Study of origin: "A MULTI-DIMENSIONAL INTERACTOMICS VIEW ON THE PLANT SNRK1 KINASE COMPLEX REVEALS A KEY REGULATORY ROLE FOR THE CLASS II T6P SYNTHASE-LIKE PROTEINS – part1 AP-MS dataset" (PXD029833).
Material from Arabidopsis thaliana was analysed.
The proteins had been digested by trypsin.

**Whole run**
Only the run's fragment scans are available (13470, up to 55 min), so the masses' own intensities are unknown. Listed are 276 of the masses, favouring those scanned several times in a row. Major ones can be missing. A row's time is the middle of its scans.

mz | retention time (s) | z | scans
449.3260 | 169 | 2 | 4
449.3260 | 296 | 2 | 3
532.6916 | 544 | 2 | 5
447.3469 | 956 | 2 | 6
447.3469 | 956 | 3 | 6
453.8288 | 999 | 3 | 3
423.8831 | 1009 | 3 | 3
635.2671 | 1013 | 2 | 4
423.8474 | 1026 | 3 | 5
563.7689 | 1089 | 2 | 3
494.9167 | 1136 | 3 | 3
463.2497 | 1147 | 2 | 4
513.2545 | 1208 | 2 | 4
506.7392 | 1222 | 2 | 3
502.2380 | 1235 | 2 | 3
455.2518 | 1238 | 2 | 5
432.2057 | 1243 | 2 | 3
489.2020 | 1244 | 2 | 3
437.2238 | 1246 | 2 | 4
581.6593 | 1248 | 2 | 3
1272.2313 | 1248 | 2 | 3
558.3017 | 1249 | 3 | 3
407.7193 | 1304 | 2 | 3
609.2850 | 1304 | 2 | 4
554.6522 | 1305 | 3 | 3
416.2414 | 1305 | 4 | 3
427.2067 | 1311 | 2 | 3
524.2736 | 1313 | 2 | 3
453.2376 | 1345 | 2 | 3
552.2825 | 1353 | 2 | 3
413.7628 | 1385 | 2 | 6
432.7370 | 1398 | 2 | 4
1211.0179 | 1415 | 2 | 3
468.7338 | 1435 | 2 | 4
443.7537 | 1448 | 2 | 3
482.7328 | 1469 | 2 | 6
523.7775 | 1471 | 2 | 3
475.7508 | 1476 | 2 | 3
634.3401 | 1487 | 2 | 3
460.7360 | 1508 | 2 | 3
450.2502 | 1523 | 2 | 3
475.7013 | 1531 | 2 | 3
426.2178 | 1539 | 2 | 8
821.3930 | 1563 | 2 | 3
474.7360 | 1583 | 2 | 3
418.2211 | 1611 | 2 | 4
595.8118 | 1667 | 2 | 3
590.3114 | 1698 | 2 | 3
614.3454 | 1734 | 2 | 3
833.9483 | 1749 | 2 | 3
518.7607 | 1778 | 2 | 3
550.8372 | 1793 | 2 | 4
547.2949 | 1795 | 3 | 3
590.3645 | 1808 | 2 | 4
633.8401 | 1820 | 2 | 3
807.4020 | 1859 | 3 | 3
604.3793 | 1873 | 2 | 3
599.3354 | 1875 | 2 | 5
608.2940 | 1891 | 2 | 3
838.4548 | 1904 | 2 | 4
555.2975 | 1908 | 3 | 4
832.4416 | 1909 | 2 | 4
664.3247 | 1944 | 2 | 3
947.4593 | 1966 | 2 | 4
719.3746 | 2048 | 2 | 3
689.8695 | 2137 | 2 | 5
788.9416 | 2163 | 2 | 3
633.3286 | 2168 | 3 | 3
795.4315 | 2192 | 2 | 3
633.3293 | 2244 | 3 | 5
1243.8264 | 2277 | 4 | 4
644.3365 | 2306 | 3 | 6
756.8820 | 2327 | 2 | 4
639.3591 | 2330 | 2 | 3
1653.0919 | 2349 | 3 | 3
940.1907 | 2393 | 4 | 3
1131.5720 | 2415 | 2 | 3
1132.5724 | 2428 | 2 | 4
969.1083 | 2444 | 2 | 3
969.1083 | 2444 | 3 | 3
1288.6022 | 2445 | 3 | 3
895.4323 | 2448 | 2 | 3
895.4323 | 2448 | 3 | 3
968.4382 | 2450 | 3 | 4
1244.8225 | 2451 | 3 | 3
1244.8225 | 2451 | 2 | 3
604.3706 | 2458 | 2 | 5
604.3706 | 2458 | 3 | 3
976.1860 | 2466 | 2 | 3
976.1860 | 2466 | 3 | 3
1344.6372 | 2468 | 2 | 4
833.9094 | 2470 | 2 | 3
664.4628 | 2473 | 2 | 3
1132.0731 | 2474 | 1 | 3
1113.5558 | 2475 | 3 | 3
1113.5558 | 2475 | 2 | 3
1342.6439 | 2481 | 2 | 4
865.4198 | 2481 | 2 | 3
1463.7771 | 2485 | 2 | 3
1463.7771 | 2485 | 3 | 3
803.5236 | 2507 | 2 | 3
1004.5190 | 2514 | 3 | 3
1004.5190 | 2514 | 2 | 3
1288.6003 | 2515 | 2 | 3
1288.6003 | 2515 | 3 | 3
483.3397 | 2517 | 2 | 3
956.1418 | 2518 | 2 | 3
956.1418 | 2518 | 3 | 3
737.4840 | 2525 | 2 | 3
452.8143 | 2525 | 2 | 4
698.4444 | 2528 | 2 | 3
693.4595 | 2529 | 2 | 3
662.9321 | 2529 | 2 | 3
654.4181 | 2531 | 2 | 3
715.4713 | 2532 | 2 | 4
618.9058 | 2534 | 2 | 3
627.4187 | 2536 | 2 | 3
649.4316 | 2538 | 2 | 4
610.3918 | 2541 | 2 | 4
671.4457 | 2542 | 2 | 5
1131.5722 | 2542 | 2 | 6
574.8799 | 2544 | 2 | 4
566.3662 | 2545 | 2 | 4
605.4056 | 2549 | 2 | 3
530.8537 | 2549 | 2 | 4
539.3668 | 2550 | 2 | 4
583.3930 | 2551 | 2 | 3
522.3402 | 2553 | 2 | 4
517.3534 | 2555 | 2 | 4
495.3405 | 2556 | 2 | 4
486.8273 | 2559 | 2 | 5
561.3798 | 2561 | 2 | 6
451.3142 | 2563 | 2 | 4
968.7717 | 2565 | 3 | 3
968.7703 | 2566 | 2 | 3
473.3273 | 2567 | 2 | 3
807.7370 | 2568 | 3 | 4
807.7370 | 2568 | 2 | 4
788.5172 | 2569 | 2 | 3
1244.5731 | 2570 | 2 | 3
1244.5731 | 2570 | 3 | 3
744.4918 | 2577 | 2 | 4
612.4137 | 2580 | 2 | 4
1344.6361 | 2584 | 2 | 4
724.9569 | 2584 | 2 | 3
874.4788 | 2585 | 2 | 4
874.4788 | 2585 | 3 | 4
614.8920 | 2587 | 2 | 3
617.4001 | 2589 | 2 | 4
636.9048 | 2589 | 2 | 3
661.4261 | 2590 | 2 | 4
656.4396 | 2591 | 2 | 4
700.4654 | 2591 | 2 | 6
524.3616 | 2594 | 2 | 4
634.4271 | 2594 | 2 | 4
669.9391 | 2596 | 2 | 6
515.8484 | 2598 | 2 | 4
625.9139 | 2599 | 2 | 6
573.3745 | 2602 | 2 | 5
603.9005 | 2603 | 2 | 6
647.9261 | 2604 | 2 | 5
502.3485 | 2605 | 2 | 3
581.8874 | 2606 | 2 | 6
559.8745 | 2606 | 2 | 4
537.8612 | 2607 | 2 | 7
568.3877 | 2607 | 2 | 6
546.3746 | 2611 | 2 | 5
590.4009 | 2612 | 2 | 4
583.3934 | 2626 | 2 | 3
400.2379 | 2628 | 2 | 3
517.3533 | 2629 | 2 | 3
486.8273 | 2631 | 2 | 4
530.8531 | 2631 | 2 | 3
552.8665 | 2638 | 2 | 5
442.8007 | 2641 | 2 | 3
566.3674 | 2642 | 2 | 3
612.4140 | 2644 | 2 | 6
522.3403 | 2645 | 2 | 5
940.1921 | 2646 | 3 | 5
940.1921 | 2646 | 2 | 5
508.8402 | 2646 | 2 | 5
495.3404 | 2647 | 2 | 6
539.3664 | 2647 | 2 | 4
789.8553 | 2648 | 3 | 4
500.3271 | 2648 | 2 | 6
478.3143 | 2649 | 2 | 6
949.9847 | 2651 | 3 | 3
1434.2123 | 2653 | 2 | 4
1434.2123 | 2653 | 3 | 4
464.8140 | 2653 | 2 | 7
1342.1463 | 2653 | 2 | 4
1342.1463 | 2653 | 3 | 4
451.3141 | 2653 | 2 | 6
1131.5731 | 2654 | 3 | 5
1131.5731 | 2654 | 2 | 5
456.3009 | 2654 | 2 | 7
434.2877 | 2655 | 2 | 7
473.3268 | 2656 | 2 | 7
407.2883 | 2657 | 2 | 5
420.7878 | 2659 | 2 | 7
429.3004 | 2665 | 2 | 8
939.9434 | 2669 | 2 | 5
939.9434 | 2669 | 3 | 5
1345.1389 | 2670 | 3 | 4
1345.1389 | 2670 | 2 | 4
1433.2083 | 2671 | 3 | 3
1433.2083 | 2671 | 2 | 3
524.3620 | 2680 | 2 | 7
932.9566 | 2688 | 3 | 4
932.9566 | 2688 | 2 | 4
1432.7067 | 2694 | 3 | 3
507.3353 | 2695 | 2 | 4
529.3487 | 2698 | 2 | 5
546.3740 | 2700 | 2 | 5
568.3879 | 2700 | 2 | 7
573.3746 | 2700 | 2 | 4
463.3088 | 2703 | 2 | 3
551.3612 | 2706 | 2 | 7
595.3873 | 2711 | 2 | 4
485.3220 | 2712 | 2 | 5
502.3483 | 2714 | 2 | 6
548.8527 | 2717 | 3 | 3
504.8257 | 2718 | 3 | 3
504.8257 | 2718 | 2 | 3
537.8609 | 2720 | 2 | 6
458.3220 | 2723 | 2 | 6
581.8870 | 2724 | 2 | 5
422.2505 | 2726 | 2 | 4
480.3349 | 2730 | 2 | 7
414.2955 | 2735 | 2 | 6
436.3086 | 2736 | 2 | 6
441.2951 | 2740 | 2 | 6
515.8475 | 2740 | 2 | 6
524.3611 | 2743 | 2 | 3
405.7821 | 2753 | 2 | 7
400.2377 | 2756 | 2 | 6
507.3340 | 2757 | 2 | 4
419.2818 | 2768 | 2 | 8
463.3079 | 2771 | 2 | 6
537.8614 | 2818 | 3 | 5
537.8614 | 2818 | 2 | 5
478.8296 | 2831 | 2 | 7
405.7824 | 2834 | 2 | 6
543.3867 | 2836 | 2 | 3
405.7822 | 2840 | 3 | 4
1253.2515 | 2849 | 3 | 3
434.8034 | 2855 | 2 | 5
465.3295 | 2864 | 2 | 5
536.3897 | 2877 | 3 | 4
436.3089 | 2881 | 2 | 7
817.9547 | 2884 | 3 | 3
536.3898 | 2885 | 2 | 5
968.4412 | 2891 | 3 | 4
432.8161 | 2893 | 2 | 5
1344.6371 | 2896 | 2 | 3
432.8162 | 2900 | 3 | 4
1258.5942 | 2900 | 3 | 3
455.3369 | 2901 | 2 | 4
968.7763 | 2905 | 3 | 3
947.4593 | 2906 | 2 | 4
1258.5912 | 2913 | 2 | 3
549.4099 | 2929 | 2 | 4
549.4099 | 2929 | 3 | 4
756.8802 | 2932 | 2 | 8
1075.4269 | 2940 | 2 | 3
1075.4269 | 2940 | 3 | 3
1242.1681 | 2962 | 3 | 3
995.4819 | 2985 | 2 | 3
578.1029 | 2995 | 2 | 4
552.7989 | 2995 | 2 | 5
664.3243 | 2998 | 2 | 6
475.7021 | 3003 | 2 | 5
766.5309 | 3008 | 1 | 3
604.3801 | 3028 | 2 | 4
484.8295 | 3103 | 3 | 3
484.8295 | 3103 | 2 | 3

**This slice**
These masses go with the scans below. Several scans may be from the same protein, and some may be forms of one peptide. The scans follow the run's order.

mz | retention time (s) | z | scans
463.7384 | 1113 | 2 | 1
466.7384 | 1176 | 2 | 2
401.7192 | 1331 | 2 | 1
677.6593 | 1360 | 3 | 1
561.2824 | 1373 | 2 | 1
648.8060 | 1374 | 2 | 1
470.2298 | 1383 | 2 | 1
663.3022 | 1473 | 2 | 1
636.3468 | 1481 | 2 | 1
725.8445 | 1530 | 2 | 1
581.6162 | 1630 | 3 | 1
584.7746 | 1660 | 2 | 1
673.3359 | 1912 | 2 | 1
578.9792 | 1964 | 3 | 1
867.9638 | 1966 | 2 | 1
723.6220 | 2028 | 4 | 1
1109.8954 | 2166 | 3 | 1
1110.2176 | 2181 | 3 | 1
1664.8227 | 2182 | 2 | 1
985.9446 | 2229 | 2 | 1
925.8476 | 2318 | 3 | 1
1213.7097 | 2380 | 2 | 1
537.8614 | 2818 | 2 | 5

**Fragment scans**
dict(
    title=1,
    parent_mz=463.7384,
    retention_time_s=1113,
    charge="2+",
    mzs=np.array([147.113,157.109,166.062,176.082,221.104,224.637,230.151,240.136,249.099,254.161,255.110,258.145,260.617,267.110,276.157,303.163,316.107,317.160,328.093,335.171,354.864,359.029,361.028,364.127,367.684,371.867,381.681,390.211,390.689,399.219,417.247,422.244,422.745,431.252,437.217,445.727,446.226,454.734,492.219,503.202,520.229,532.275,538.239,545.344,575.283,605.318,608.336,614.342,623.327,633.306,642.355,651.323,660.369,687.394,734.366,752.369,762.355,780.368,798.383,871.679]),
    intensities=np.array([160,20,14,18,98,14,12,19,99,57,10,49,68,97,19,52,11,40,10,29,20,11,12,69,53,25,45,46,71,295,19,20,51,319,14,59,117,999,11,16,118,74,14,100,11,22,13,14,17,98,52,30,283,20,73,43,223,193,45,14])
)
Ion assignments:
147.113  y1+
276.157  y2+
545.344  y4+
660.369  y5+
399.219  y6++
267.110  b2+
538.239  b4+
651.323  b5+
780.368  b6+
390.689  b6++
258.145  y2-H2O+
642.355  y5-H2O+
390.211  y6-H2O++
249.099  b2-H2O+
364.127  b3-H2O+
520.229  b4-H2O+
260.617  b4-H2O++
317.160  b5-H2O++
762.355  b6-H2O+
381.681  b6-H2O++
623.327  a5+
752.369  a6+
454.734  precursor-H2O++
Best hit: EHDRLEK
Conf.: 98%
Other contenders: nothing close

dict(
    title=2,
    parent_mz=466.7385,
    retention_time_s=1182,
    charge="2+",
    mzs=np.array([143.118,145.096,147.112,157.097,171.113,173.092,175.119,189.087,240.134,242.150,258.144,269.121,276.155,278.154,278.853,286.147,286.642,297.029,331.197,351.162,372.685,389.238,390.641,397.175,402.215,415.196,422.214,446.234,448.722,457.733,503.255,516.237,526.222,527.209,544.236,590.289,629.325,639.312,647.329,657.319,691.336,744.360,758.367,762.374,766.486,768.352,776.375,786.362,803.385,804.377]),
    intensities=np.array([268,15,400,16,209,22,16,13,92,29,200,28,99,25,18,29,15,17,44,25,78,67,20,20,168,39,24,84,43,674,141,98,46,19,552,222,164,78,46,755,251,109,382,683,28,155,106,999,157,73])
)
Ion assignments:
147.112  y1+
276.155  y2+
389.238  y3+
647.329  y5+
402.215  y6++
286.147  b2+
415.196  b3+
544.236  b4+
657.319  b5+
786.362  b6+
258.144  y2-H2O+
269.121  b2-NH3+
526.222  b4-H2O+
527.209  b4-NH3+
639.312  b5-H2O+
768.352  b6-H2O+
516.237  a4+
629.325  a5+
758.367  a6+
457.733  precursor-H2O++
Best hit: EREEIEK
Conf.: 85%
Other contenders: nothing close

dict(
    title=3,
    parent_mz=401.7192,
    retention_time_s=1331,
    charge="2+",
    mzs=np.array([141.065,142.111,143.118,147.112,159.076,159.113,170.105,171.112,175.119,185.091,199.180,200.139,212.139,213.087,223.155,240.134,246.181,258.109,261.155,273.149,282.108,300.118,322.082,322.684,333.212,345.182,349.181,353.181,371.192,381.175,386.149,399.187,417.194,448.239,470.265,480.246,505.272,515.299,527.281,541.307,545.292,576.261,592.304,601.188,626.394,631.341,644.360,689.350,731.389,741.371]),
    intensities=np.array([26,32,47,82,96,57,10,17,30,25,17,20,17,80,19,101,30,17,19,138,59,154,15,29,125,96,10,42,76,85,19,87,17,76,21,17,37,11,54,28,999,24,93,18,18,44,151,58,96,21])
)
Ion assignments:
147.112  y1+
246.181  y2+
333.212  y3+
448.239  y4+
545.292  y5+
273.149  y5++
644.360  y6+
322.684  y6++
731.389  y7+
159.076  b2+
527.281  y5-H2O+
141.065  b2-H2O+
240.134  b3-H2O+
185.091  PD-CO internal
213.087  PD internal
282.108  PDS-H2O internal
300.118  PDS internal
399.187  SVPD internal
Best hit: ASVPDSVK
Conf.: 99%
Other contenders: nothing close

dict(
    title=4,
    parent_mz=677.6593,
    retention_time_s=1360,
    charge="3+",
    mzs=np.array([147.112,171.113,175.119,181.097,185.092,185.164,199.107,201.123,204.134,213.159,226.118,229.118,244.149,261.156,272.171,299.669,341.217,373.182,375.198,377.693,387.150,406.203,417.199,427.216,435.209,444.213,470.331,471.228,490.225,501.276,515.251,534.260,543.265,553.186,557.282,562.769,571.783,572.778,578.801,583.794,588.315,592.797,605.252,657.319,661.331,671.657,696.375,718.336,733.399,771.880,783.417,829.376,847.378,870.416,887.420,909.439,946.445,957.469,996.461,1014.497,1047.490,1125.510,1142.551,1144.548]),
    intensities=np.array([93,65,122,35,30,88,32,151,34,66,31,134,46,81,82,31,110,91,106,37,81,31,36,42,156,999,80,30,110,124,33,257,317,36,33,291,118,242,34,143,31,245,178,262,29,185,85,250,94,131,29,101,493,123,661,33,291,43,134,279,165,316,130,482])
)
Ion assignments:
147.112  y1+
261.156  y2+
375.198  y3+
490.225  y4+
605.252  y5+
718.336  y6+
847.378  y7+
946.445  y8+
1047.490  y9+
1144.548  y10+
572.778  y10++
373.182  b3+
501.276  b4+
299.669  b5++
887.420  b8+
444.213  b8++
543.265  b10++
592.797  b11++
657.319  b12++
829.376  y7-H2O+
515.251  y9-H2O++
377.693  b7-H2O++
435.209  b8-H2O++
534.260  b10-H2O++
583.794  b11-H2O++
671.657  precursor-H2O+++
171.113  PT-CO internal
181.097  PT-H2O internal
185.092  PS internal
199.107  PT internal
201.123  TV internal
229.118  VE internal
387.150  PSSD internal
427.216  PTVE internal
Best hit: RSEKPSSDPTVEIDDNNK
Conf.: 99%
Other contenders: nothing close

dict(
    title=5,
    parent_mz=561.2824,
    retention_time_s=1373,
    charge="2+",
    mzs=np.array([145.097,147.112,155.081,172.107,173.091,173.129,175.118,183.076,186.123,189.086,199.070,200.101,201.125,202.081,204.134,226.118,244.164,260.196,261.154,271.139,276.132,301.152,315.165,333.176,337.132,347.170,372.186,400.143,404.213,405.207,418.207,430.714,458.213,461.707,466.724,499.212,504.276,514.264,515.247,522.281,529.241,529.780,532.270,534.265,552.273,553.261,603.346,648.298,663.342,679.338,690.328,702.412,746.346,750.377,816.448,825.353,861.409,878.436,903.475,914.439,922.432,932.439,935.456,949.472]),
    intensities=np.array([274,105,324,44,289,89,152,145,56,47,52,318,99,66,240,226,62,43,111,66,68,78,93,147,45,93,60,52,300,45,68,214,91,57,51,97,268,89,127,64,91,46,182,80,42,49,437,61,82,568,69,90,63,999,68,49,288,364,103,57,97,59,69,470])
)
Ion assignments:
147.112  y1+
204.134  y2+
333.176  y3+
404.213  y4+
532.270  y5+
679.338  y6+
750.377  y7+
878.436  y8+
949.472  y9+
173.091  b2+
372.186  b4+
186.123  y2-H2O+
315.165  y3-H2O+
514.264  y5-H2O+
515.247  y5-NH3+
861.409  y8-NH3+
430.714  y8-H2O++
932.439  y9-NH3+
466.724  y9-NH3++
155.081  b2-H2O+
226.118  b3-H2O+
145.097  a2+
552.273  precursor-H2O++
172.107  AQ-CO internal
200.101  AQ internal
271.139  AQA internal
276.132  FQ internal
301.152  TAQ internal
347.170  QAF internal
418.207  AQAF internal
Best hit: ATAQAFQAEGK
Conf.: 99%
Other contenders: nothing close

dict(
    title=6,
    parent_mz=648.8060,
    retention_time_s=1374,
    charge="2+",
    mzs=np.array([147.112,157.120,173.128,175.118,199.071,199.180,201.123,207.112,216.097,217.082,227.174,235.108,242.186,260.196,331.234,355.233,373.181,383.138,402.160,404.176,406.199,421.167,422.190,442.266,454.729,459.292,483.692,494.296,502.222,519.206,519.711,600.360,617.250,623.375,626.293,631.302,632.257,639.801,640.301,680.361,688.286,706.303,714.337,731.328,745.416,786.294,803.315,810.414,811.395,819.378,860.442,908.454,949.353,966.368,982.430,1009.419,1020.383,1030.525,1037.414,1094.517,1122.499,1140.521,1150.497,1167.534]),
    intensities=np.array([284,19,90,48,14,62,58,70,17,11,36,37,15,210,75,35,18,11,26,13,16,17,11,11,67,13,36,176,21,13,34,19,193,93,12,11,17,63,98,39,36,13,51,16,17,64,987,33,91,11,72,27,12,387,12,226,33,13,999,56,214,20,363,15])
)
Ion assignments: none
Best hit: unassigned

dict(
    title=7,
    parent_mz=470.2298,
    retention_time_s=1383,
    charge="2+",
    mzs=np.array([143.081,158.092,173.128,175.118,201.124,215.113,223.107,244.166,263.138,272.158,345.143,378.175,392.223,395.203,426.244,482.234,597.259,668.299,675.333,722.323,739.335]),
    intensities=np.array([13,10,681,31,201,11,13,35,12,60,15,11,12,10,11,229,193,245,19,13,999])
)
Ion assignments:
175.118  y1+
395.203  y3+
482.234  y4+
597.259  y5+
668.299  y6+
739.335  y7+
201.124  b2+
272.158  b3+
158.092  y1-NH3+
215.113  y2-NH3+
378.175  y3-NH3+
173.128  a2+
244.166  a3+
143.081  AA internal
Best hit: SIAADSYGR
Conf.: 99%
Other contenders: nothing close

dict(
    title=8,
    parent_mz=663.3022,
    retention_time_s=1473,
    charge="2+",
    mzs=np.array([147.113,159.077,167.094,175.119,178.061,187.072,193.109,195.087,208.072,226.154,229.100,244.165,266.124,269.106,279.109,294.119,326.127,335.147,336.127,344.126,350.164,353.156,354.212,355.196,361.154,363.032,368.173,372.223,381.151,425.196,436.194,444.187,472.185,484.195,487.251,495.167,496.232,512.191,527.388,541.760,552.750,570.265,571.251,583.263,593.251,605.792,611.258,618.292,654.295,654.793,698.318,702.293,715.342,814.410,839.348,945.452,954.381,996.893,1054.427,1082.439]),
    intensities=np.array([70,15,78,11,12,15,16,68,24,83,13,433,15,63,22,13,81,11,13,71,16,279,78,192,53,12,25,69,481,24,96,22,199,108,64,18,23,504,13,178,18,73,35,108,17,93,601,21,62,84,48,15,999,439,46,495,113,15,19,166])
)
Ion assignments:
147.113  y1+
244.165  y2+
372.223  y3+
487.251  y4+
618.292  y5+
715.342  y6+
814.410  y7+
945.452  y8+
541.760  y9++
570.265  y10++
605.792  y11++
187.072  b2+
381.151  b4+
512.191  b5+
611.258  b6+
839.348  b8+
954.381  b9+
1082.439  b10+
226.154  y2-H2O+
354.212  y3-H2O+
355.196  y3-NH3+
698.318  y6-NH3+
593.251  b6-H2O+
159.077  a2+
353.156  a4+
484.195  a5+
583.263  a6+
654.295  precursor-H2O++
654.793  precursor-NH3++
167.094  GH-CO internal
195.087  GH internal
229.100  PM internal
266.124  AGH internal
269.106  HM internal
326.127  GHM internal
344.126  PMD internal
368.173  HMV internal
425.196  GHMV internal
472.185  PMDQ internal
Best hit: DAGHMVPMDQPK
Conf.: 99%
Other contenders: nothing close

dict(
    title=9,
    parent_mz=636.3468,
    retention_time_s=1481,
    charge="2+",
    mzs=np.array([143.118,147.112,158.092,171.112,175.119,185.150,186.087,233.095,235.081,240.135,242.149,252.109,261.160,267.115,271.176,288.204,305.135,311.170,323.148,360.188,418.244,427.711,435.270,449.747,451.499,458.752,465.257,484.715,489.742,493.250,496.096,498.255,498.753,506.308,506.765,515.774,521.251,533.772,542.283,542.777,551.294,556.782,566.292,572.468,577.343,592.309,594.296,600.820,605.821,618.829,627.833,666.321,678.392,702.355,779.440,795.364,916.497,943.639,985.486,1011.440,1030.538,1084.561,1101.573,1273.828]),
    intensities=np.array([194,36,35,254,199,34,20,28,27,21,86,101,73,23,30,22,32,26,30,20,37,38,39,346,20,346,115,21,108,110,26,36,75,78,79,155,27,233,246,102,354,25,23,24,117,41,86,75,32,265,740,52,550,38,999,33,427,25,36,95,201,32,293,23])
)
Ion assignments:
175.119  y1+
288.204  y2+
435.270  y3+
506.308  y4+
577.343  y5+
678.392  y6+
779.440  y7+
916.497  y8+
458.752  y8++
1030.538  y9+
515.774  y9++
1101.573  y10+
551.294  y10++
600.820  y11++
171.112  b2+
242.149  b3+
493.250  b5+
594.296  b6+
158.092  y1-NH3+
271.176  y2-NH3+
418.244  y3-NH3+
449.747  y8-H2O++
506.765  y9-H2O++
1084.561  y10-NH3+
542.283  y10-H2O++
542.777  y10-NH3++
592.309  y11-NH3++
143.118  a2+
465.257  a5+
627.833  precursor-NH3++
186.087  AN internal
252.109  NH internal
261.160  FI internal
323.148  ANH internal
Best hit: AVANHTTAAFIR
Conf.: 99%
Other contenders: nothing close

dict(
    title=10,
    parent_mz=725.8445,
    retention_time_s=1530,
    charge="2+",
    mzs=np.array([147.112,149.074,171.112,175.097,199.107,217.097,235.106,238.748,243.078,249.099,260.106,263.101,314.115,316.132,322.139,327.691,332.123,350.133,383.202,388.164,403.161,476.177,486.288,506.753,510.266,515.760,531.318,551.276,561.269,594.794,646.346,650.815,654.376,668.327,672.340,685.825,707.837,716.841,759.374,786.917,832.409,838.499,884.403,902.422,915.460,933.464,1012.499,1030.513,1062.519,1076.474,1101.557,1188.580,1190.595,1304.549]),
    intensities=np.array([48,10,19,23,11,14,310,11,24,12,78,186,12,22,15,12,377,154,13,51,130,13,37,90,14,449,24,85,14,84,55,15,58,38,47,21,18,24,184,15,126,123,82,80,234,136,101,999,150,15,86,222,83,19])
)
Ion assignments:
147.112  y1+
531.318  y4+
646.346  y5+
832.409  y7+
933.464  y8+
1030.513  y9+
515.760  y9++
1101.557  y10+
551.276  y10++
1188.580  y11+
594.794  y11++
668.327  y12++
263.101  b2+
350.133  b3+
915.460  y8-H2O+
1012.499  y9-H2O+
506.753  y9-H2O++
332.123  b3-H2O+
403.161  b4-H2O+
235.106  a2+
322.139  a3+
716.841  precursor-H2O++
171.112  PT-CO internal
199.107  PT internal
Best hit: DFSAPTGEDRLDK
Conf.: 99%
Other contenders: nothing close

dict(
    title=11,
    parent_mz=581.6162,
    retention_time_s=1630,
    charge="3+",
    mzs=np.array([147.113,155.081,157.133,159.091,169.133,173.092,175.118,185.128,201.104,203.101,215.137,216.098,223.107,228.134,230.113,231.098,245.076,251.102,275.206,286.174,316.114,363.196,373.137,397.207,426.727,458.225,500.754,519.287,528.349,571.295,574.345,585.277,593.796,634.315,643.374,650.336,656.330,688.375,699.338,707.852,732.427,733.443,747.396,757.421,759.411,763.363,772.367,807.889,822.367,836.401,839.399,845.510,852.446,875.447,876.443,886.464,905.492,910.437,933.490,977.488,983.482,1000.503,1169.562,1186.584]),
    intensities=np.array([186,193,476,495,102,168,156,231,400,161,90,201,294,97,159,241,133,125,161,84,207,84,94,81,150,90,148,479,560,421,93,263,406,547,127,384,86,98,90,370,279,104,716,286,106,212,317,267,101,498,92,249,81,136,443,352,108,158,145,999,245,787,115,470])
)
Ion assignments:
147.113  y1+
275.206  y2+
528.349  y5+
643.374  y6+
757.421  y7+
886.464  y8+
1000.503  y9+
500.754  y9++
1186.584  y10+
593.796  y10++
650.336  y11++
707.852  y12++
772.367  y13++
807.889  y14++
836.401  y15++
983.482  y9-NH3+
1169.562  y10-NH3+
585.277  y10-NH3++
699.338  y12-NH3++
763.363  y13-H2O++
155.081  GP internal
245.076  ED internal
316.114  AED internal
373.137  GAED internal
159.091  imm W
Best hit: AGAEDLWNENDGPVKK
Conf.: 99%
Other contenders: nothing close

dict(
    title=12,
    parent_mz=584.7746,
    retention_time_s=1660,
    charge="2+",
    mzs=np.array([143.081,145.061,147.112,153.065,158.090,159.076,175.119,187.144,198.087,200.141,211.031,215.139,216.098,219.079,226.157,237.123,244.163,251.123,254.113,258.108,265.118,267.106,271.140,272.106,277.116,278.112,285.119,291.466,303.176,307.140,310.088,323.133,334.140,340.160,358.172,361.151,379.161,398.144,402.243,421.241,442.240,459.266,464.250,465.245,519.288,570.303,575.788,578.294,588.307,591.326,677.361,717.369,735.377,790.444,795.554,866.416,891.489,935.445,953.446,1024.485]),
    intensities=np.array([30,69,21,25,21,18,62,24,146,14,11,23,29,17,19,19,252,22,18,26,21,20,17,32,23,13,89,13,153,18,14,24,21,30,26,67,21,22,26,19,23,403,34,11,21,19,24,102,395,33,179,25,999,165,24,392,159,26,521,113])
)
Ion assignments:
175.119  y1+
303.176  y3+
402.243  y4+
459.266  y5+
588.307  y6+
735.377  y7+
866.416  y8+
953.446  y9+
1024.485  y10+
145.061  b2+
216.098  b3+
158.090  y1-NH3+
442.240  y5-NH3+
570.303  y6-H2O+
717.369  y7-H2O+
935.445  y9-H2O+
198.087  b3-H2O+
285.119  b4-H2O+
159.076  SA internal
219.079  SM internal
277.116  FE internal
334.140  FEG internal
Best hit: GSASMFEGVGAR
Conf.: 99%
Other contenders: nothing close

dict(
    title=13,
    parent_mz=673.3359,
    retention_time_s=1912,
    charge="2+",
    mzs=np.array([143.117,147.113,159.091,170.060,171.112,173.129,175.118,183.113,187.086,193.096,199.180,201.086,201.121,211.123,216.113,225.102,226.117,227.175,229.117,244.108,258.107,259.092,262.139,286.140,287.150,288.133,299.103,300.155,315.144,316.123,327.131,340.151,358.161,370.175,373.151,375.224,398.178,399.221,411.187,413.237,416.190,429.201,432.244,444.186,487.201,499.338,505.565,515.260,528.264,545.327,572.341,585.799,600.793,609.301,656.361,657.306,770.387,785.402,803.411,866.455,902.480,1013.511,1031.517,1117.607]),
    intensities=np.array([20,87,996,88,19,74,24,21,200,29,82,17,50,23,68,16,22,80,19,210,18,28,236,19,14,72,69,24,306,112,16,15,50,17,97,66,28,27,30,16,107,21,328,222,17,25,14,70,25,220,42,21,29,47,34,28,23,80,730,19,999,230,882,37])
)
Ion assignments:
147.113  y1+
262.139  y2+
375.224  y3+
432.244  y4+
545.327  y5+
803.411  y7+
902.480  y8+
1031.517  y9+
609.301  y10++
315.144  b3+
444.186  b4+
656.361  y6-H2O+
785.402  y7-H2O+
1013.511  y9-H2O+
600.793  y10-NH3++
287.150  a3+
416.190  a4+
143.117  LG-CO internal
171.112  LG internal
201.121  EV-CO internal
216.113  GW-CO internal
229.117  EV internal
244.108  GW internal
259.092  EE internal
286.140  GID internal
300.155  ELG internal
340.151  EVE-H2O internal
358.161  EVE internal
373.151  GWE internal
399.221  LGID internal
413.237  ELGI internal
487.201  EVEE internal
159.091  imm W
Best hit: AGWEVEELGIDK
Conf.: 99%
Other contenders: nothing close

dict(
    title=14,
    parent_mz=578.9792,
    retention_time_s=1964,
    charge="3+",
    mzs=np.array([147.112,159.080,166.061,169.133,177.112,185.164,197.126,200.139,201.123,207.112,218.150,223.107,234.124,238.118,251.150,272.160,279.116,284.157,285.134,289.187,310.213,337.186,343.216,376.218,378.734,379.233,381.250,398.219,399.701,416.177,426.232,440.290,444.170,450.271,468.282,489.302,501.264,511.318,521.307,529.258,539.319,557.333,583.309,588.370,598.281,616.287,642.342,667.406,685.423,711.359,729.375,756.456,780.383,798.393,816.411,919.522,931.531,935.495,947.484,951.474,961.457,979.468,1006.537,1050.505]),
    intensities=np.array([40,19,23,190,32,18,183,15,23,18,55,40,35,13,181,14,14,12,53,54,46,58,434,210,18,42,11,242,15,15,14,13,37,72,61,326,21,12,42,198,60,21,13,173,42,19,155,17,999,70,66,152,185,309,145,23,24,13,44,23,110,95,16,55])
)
Ion assignments:
147.112  y1+
218.150  y2+
289.187  y3+
376.218  y4+
489.302  y5+
588.370  y6+
685.423  y7+
343.216  y7++
756.456  y8+
378.734  y8++
919.522  y9+
251.150  b2+
398.219  b3+
529.258  b4+
642.342  b5+
729.375  b6+
816.411  b7+
979.468  b8+
1050.505  b9+
200.139  y2-H2O+
201.123  y2-NH3+
272.160  y3-NH3+
667.406  y7-H2O+
711.359  b6-H2O+
798.393  b7-H2O+
399.701  b7-H2O++
961.457  b8-H2O+
501.264  a4+
951.474  a8+
169.133  PV-CO internal
197.126  PV internal
279.116  FM internal
285.134  HF internal
310.213  PVI internal
381.250  APVI internal
416.177  HFM internal
468.282  PVISA internal
539.319  PVISAA internal
Best hit: IHFMLSSYAPVISAAK
Conf.: 99%
Other contenders: nothing close

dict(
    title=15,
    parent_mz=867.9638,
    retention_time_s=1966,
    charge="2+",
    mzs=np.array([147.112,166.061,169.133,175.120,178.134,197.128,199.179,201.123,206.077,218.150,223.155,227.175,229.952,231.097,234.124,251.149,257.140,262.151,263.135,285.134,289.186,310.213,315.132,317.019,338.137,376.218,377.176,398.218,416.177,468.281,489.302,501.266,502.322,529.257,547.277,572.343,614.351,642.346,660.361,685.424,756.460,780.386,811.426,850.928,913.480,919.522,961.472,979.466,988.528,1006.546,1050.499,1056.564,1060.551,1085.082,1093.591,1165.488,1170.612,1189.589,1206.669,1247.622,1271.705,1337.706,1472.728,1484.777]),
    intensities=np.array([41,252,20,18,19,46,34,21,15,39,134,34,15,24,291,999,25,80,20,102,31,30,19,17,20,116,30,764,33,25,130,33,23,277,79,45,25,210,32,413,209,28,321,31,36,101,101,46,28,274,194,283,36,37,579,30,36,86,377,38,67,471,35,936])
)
Same neutral mass as scan 14, at another charge and at about the same time. The peaks in common include scan 14's y1+, y2+, y3+, y4+, y5+, y7+, y8+ and y9+.
Ion assignments:
147.112  y1+
218.150  y2+
289.186  y3+
376.218  y4+
489.302  y5+
685.424  y7+
756.460  y8+
919.522  y9+
1006.546  y10+
1093.591  y11+
1206.669  y12+
1337.706  y13+
1484.777  y14+
811.426  y15++
251.149  b2+
398.218  b3+
529.257  b4+
642.346  b5+
979.466  b8+
1050.499  b9+
201.123  y2-NH3+
660.361  y13-H2O++
223.155  a2+
501.266  a4+
169.133  PV-CO internal
197.128  PV internal
257.140  HF-CO internal
285.134  HF internal
310.213  PVI internal
416.177  HFM internal
468.281  PVISA internal
Best hit: IHFMLSSYAPVISAAK
Conf.: 99%
Other contenders: nothing close

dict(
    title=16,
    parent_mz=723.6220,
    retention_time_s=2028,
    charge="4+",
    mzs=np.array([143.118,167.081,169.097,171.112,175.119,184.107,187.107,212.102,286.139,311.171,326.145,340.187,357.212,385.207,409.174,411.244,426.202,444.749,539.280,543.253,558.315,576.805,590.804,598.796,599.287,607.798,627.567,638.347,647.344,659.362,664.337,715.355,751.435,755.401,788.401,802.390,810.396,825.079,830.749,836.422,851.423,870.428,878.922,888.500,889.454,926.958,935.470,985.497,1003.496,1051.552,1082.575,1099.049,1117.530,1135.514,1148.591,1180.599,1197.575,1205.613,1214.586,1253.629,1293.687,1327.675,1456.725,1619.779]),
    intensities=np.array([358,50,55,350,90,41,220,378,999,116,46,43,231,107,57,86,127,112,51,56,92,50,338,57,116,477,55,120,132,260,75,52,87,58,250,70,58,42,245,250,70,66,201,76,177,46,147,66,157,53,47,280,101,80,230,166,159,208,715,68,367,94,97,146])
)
Ion assignments:
175.119  y1+
411.244  y3+
558.315  y4+
659.362  y5+
788.401  y6+
889.454  y7+
1003.496  y8+
1117.530  y9+
1214.586  y10+
607.798  y10++
1327.675  y11+
664.337  y11++
1456.725  y12+
1619.779  y13+
878.922  y14++
935.470  y15++
1099.049  y18++
1148.591  y19++
1205.613  y20++
836.422  y21+++
171.112  b2+
286.139  b3+
385.207  b4+
810.396  b8+
985.497  y8-H2O+
1197.575  y10-NH3+
598.796  y10-H2O++
599.287  y10-NH3++
926.958  y15-NH3++
143.118  a2+
357.212  a4+
184.107  PN-CO internal
212.102  PN internal
311.171  VPN internal
326.145  PNN internal
340.187  ELP internal
539.280  PNVDL internal
543.253  IHYE internal
638.347  PNVDLV internal
Best hit: GLDVPNVDLVIHYELPNNTETFVHR
Conf.: 99%
Other contenders: nothing close

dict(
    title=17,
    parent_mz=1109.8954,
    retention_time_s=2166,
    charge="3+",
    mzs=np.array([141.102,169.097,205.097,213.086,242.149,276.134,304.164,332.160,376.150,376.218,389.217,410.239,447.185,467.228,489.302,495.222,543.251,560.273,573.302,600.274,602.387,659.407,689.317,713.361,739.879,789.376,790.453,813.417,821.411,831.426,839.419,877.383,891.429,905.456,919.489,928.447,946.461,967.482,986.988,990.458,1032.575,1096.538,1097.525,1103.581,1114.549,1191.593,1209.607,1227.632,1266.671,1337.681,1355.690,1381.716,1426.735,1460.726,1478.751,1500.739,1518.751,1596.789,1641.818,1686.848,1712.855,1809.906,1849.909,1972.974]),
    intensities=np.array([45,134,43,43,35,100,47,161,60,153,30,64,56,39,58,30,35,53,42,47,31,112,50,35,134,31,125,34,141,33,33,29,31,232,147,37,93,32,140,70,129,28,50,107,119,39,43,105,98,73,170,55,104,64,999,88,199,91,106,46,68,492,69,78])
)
Ion assignments:
376.218  y3+
489.302  y4+
602.387  y5+
659.407  y6+
790.453  y7+
919.489  y8+
1032.575  y9+
1266.671  y11+
1478.751  y13+
739.879  y13++
1641.818  y14+
821.411  y14++
1712.855  y15+
1809.906  y16+
905.456  y16++
1972.974  y17+
986.988  y17++
1191.593  y21++
205.097  b2+
276.134  b3+
389.217  b4+
831.426  b9+
946.461  b10+
1114.549  b12+
1227.632  b13+
1355.690  b14+
1518.751  b15+
1686.848  b17+
1849.909  b18+
543.251  b6-NH3+
600.274  b7-NH3+
713.361  b8-NH3+
813.417  b9-H2O+
928.447  b10-H2O+
1096.538  b12-H2O+
1097.525  b12-NH3+
1337.681  b14-H2O+
1500.739  b15-H2O+
141.102  PA-CO internal
169.097  PA internal
213.086  DP internal
242.149  LQ internal
332.160  YPA internal
376.150  YPD internal
410.239  PALQ internal
447.185  AYPD internal
495.222  YPAY internal
560.273  PDYAL internal
573.302  PALQY internal
689.317  PDYALE internal
Best hit: GFAIGNGLTDPALQYPAYPDYALEMGLITQK
Conf.: 99%
Other contenders: nothing close

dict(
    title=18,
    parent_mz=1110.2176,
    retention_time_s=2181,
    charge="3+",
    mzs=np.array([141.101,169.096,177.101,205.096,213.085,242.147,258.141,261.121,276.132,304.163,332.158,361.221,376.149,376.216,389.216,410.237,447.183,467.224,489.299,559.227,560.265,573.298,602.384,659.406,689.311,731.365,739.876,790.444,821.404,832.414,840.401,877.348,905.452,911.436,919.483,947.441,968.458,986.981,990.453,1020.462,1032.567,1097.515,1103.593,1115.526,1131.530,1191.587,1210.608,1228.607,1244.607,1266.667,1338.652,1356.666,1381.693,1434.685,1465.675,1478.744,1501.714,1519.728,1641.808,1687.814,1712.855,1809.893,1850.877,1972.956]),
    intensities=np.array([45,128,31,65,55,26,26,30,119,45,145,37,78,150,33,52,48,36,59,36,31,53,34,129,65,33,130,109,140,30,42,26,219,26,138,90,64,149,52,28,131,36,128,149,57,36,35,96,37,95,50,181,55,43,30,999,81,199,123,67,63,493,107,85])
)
Against scan 17, this peptide measures about 0.97 Da heavier. Recurring here: scan 17's y14+, y14++, y15+, y16+, y16++, y17+, y17++ and y21++. Shifted by that mass: scan 17's b10+ to 947.441, b12+ to 1115.526, b13+ to 1228.607, b14+ to 1356.666, b15+ to 1519.728.
Ion assignments:
376.216  y3+
489.299  y4+
602.384  y5+
659.406  y6+
790.444  y7+
919.483  y8+
1032.567  y9+
1266.667  y11+
1381.693  y12+
1478.744  y13+
739.876  y13++
1641.808  y14+
821.404  y14++
1712.855  y15+
1809.893  y16+
905.452  y16++
1972.956  y17+
986.981  y17++
1191.587  y21++
205.096  b2+
276.132  b3+
389.216  b4+
731.365  b8+
832.414  b9+
947.441  b10+
1115.526  b12+
1228.607  b13+
1356.666  b14+
1519.728  b15+
1687.814  b17+
1850.877  b18+
258.141  y2-NH3+
1097.515  b12-H2O+
1210.608  b13-H2O+
1338.652  b14-H2O+
1501.714  b15-H2O+
177.101  a2+
361.221  a4+
141.101  PA-CO internal
169.096  PA internal
213.085  DP internal
242.147  LQ internal
261.121  YP internal
332.158  YPA internal
376.149  YPD internal
410.237  PALQ internal
447.183  AYPD internal
560.265  PDYAL internal
573.298  PALQY internal
689.311  PDYALE internal
Best hit: GFAIGN[+0.9840]GLTDPALQYPAYPDYALEMGLITQK
Conf.: 95%
Other contenders: nothing close

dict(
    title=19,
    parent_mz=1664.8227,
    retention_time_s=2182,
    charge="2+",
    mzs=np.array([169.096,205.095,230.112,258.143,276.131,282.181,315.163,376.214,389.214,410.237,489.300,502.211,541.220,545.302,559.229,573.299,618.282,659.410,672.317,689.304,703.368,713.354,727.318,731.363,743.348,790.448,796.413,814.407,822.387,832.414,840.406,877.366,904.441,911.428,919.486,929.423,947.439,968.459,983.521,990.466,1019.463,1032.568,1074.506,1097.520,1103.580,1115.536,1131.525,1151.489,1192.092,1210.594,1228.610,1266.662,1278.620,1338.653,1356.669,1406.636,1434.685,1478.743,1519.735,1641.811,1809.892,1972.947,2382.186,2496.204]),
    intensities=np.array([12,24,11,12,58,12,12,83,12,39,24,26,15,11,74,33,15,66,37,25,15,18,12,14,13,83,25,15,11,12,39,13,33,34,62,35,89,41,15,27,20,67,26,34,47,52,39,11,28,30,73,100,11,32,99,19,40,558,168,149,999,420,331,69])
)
Same neutral mass as scan 18, in a different charge state and at about the same time. The peaks in common include scan 18's y7+, y8+, y9+, y11+, y13+, y14+, y16+ and y17+.
Ion assignments:
376.214  y3+
489.300  y4+
659.410  y6+
790.448  y7+
919.486  y8+
1032.568  y9+
1266.662  y11+
1478.743  y13+
1641.811  y14+
1809.892  y16+
1972.947  y17+
2382.186  y21+
205.095  b2+
276.131  b3+
389.214  b4+
618.282  b7+
731.363  b8+
832.414  b9+
947.439  b10+
1115.536  b12+
1228.610  b13+
1356.669  b14+
1519.735  b15+
258.143  y2-NH3+
713.354  b8-H2O+
814.407  b9-H2O+
929.423  b10-H2O+
1097.520  b12-H2O+
1210.594  b13-H2O+
1338.653  b14-H2O+
703.368  a8+
169.096  PA internal
230.112  TQ internal
282.181  PAL internal
410.237  PALQ internal
573.299  PALQY internal
689.304  PDYALE internal
Best hit: GFAIGN[+0.9840]GLTDPALQYPAYPDYALEMGLITQK
Conf.: 95%
Other contenders: nothing close

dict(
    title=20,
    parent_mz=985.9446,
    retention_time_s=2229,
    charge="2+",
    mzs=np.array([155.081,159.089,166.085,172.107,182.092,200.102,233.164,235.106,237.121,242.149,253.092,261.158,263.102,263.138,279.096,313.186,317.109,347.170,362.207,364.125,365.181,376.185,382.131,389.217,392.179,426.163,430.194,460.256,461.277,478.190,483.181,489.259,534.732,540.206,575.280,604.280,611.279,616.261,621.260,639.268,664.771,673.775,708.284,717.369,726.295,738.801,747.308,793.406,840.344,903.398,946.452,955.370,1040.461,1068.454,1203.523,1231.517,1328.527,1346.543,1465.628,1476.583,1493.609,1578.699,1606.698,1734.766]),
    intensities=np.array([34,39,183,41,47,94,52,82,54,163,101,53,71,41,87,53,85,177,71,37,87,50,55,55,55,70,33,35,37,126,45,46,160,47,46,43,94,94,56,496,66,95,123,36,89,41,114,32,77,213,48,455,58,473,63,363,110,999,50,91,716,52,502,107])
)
Ion assignments:
166.085  y1+
237.121  y2+
365.181  y3+
253.092  b2+
382.131  b3+
483.181  b4+
540.206  b5+
639.268  b6+
726.295  b7+
840.344  b8+
955.370  b9+
478.190  b9++
1068.454  b10+
534.732  b10++
1231.517  b11+
616.261  b11++
1346.543  b12+
673.775  b12++
1493.609  b13+
747.308  b13++
1606.698  b14+
1734.766  b15+
903.398  b16++
347.170  y3-H2O+
460.256  y4-H2O+
364.125  b3-H2O+
621.260  b6-H2O+
708.284  b7-H2O+
1328.527  b12-H2O+
664.771  b12-H2O++
1476.583  b13-NH3+
738.801  b13-NH3++
611.279  a6+
1040.461  a10+
1203.523  a11+
1578.699  a14+
172.107  QA-CO internal
200.102  QA internal
233.164  FL-CO internal
235.106  DF-CO internal
242.149  LQ internal
261.158  FL internal
263.102  DF internal
279.096  YD internal
313.186  LQA internal
317.109  SND internal
376.185  DFL internal
389.217  FLQ internal
392.179  DLY internal
426.163  YDF internal
430.194  SNDL internal
Best hit: HDETGVSNDLYDFLQAF
Conf.: 99%
Other contenders: nothing close

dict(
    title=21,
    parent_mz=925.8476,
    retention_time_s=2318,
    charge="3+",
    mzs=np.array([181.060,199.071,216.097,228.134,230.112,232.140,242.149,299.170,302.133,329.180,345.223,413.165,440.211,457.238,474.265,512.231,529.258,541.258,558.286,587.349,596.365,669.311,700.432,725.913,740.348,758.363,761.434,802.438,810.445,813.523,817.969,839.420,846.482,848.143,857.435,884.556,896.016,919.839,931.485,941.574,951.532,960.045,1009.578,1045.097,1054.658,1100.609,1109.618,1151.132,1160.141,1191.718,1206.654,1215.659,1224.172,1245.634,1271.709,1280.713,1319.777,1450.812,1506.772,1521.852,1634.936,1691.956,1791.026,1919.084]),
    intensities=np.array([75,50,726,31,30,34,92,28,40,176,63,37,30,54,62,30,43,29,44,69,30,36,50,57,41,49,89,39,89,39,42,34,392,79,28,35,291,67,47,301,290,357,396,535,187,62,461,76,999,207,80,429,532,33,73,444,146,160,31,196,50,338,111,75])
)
Ion assignments:
232.140  y2+
345.223  y3+
474.265  y4+
587.349  y5+
700.432  y6+
813.523  y7+
884.556  y8+
941.574  y9+
1054.658  y10+
1191.718  y11+
596.365  y11++
1319.777  y12+
1450.812  y13+
725.913  y13++
1521.852  y14+
761.434  y14++
1634.936  y15+
817.969  y15++
1691.956  y16+
846.482  y16++
1791.026  y17+
896.016  y17++
1919.084  y18+
960.045  y18++
1009.578  y19++
1045.097  y20++
1109.618  y21++
1160.141  y22++
1224.172  y23++
1280.713  y24++
216.097  b2+
329.180  b3+
457.238  b4+
558.286  b5+
758.363  b7+
857.435  b8+
951.532  y18-NH3++
1100.609  y21-H2O++
1151.132  y22-H2O++
1215.659  y23-NH3++
1271.709  y24-H2O++
199.071  b2-NH3+
440.211  b4-NH3+
541.258  b5-NH3+
740.348  b7-H2O+
839.420  b8-H2O+
919.839  precursor-H2O+++
228.134  VQ internal
230.112  QT internal
242.149  QI internal
299.170  AVQ internal
302.133  TEA internal
Best hit: SQIQTEAVQVGLAMQHLGALLLELGR
Conf.: 99%
Other contenders: nothing close

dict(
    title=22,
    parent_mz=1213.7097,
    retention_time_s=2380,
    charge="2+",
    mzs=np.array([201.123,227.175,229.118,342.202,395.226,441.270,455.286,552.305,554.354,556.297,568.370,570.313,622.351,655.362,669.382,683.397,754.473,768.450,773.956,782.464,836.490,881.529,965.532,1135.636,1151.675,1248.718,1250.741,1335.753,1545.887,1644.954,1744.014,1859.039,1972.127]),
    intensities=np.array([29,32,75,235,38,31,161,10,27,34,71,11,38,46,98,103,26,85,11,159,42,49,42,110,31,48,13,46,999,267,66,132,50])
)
Ion assignments:
395.226  y3+
622.351  y6+
836.490  y8+
965.532  y9+
1135.636  y11+
1248.718  y12+
1335.753  y13+
1545.887  y15+
1644.954  y16+
1744.014  y17+
1859.039  y18+
1972.127  y19+
229.118  b2+
342.202  b3+
455.286  b4+
568.370  b5+
683.397  b6+
782.464  b7+
881.529  b8+
201.123  a2+
754.473  a7+
227.175  LL internal
441.270  LLDV internal
Best hit: DLLLLDVVPLSLGIETLGAVFTK
Conf.: 99%
Other contenders: nothing close

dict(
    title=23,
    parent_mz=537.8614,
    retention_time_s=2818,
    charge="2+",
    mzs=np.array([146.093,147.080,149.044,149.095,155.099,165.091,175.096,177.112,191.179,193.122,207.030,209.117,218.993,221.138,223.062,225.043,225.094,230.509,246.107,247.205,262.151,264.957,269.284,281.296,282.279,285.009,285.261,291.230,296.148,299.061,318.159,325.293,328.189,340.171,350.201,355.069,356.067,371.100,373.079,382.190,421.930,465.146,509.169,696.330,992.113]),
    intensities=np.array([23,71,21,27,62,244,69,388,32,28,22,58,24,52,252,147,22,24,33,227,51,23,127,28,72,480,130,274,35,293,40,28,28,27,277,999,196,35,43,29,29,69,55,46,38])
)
Ion assignments: none
Best hit: unassigned

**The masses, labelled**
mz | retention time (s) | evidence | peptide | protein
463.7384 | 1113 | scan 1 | EHDRLEK | SCPL49
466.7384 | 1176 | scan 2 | EREEIEK | hypothetical protein (A0A384KUA2)
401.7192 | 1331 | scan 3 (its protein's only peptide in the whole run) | ASVPDSVK | ENY2 (rests on one peptide)
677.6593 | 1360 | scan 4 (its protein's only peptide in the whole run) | RSEKPSSDPTVEIDDNNK | hypothetical protein (A0A7G2EYS7) (rests on one peptide)
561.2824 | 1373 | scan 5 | ATAQAFQAEGK | LUG
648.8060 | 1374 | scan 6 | no label | -
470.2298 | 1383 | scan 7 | SIAADSYGR | RH9
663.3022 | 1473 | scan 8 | DAGHMVPMDQPK | SCPL49 (or a close relative)
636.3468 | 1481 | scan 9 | AVANHTTAAFIR | RPT3
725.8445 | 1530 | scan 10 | DFSAPTGEDRLDK | hypothetical protein (A0A384KUA2)
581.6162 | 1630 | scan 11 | AGAEDLWNENDGPVKK | ATP-dependent RNA helicase (A0A5S9WRL9)
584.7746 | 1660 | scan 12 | GSASMFEGVGAR | RH9
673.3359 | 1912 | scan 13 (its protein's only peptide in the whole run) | AGWEVEELGIDK | TAF15 (rests on one peptide)
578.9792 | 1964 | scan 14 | IHFMLSSYAPVISAAK | TUBA5
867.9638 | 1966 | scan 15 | IHFMLSSYAPVISAAK | TUBA5
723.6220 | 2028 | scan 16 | GLDVPNVDLVIHYELPNNTETFVHR | RH9
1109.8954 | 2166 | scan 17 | GFAIGNGLTDPALQYPAYPDYALEMGLITQK | SCPL49
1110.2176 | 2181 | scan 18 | GFAIGN[+0.9840]GLTDPALQYPAYPDYALEMGLITQK | SCPL49
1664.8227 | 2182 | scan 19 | GFAIGN[+0.9840]GLTDPALQYPAYPDYALEMGLITQK | SCPL49
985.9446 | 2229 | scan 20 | HDETGVSNDLYDFLQAF | SCPL49
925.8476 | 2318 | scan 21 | SQIQTEAVQVGLAMQHLGALLLELGR | Ubiquitin-like domain-containing protein (Q9FH07)
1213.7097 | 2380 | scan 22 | DLLLLDVVPLSLGIETLGAVFTK | HSP70-9
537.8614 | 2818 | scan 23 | probably an ethoxylated polymer, in a series with steps of C2H4O | -

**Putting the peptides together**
- Scans 1, 8, 17, 18, 19 and 20: 4 peptides of Serine carboxypeptidase-like 49 (SCPL49, P32826). These scans cover residues 195-211, 258-295 and 471-482 of its 516 residues. 1 of the peptides could also come from a close relative.
- Scans 2 and 10: 2 peptides of hypothetical protein (At4g08580, A0A384KUA2). These scans cover residues 286-292 and 353-365 of its 435 residues.
- Scans 7, 12 and 16: 3 peptides of DEAD-box ATP-dependent RNA helicase 9, mitochondrial (RH9, Q9LUW6). These scans cover residues 339-347, 423-447 and 494-505 of its 610 residues.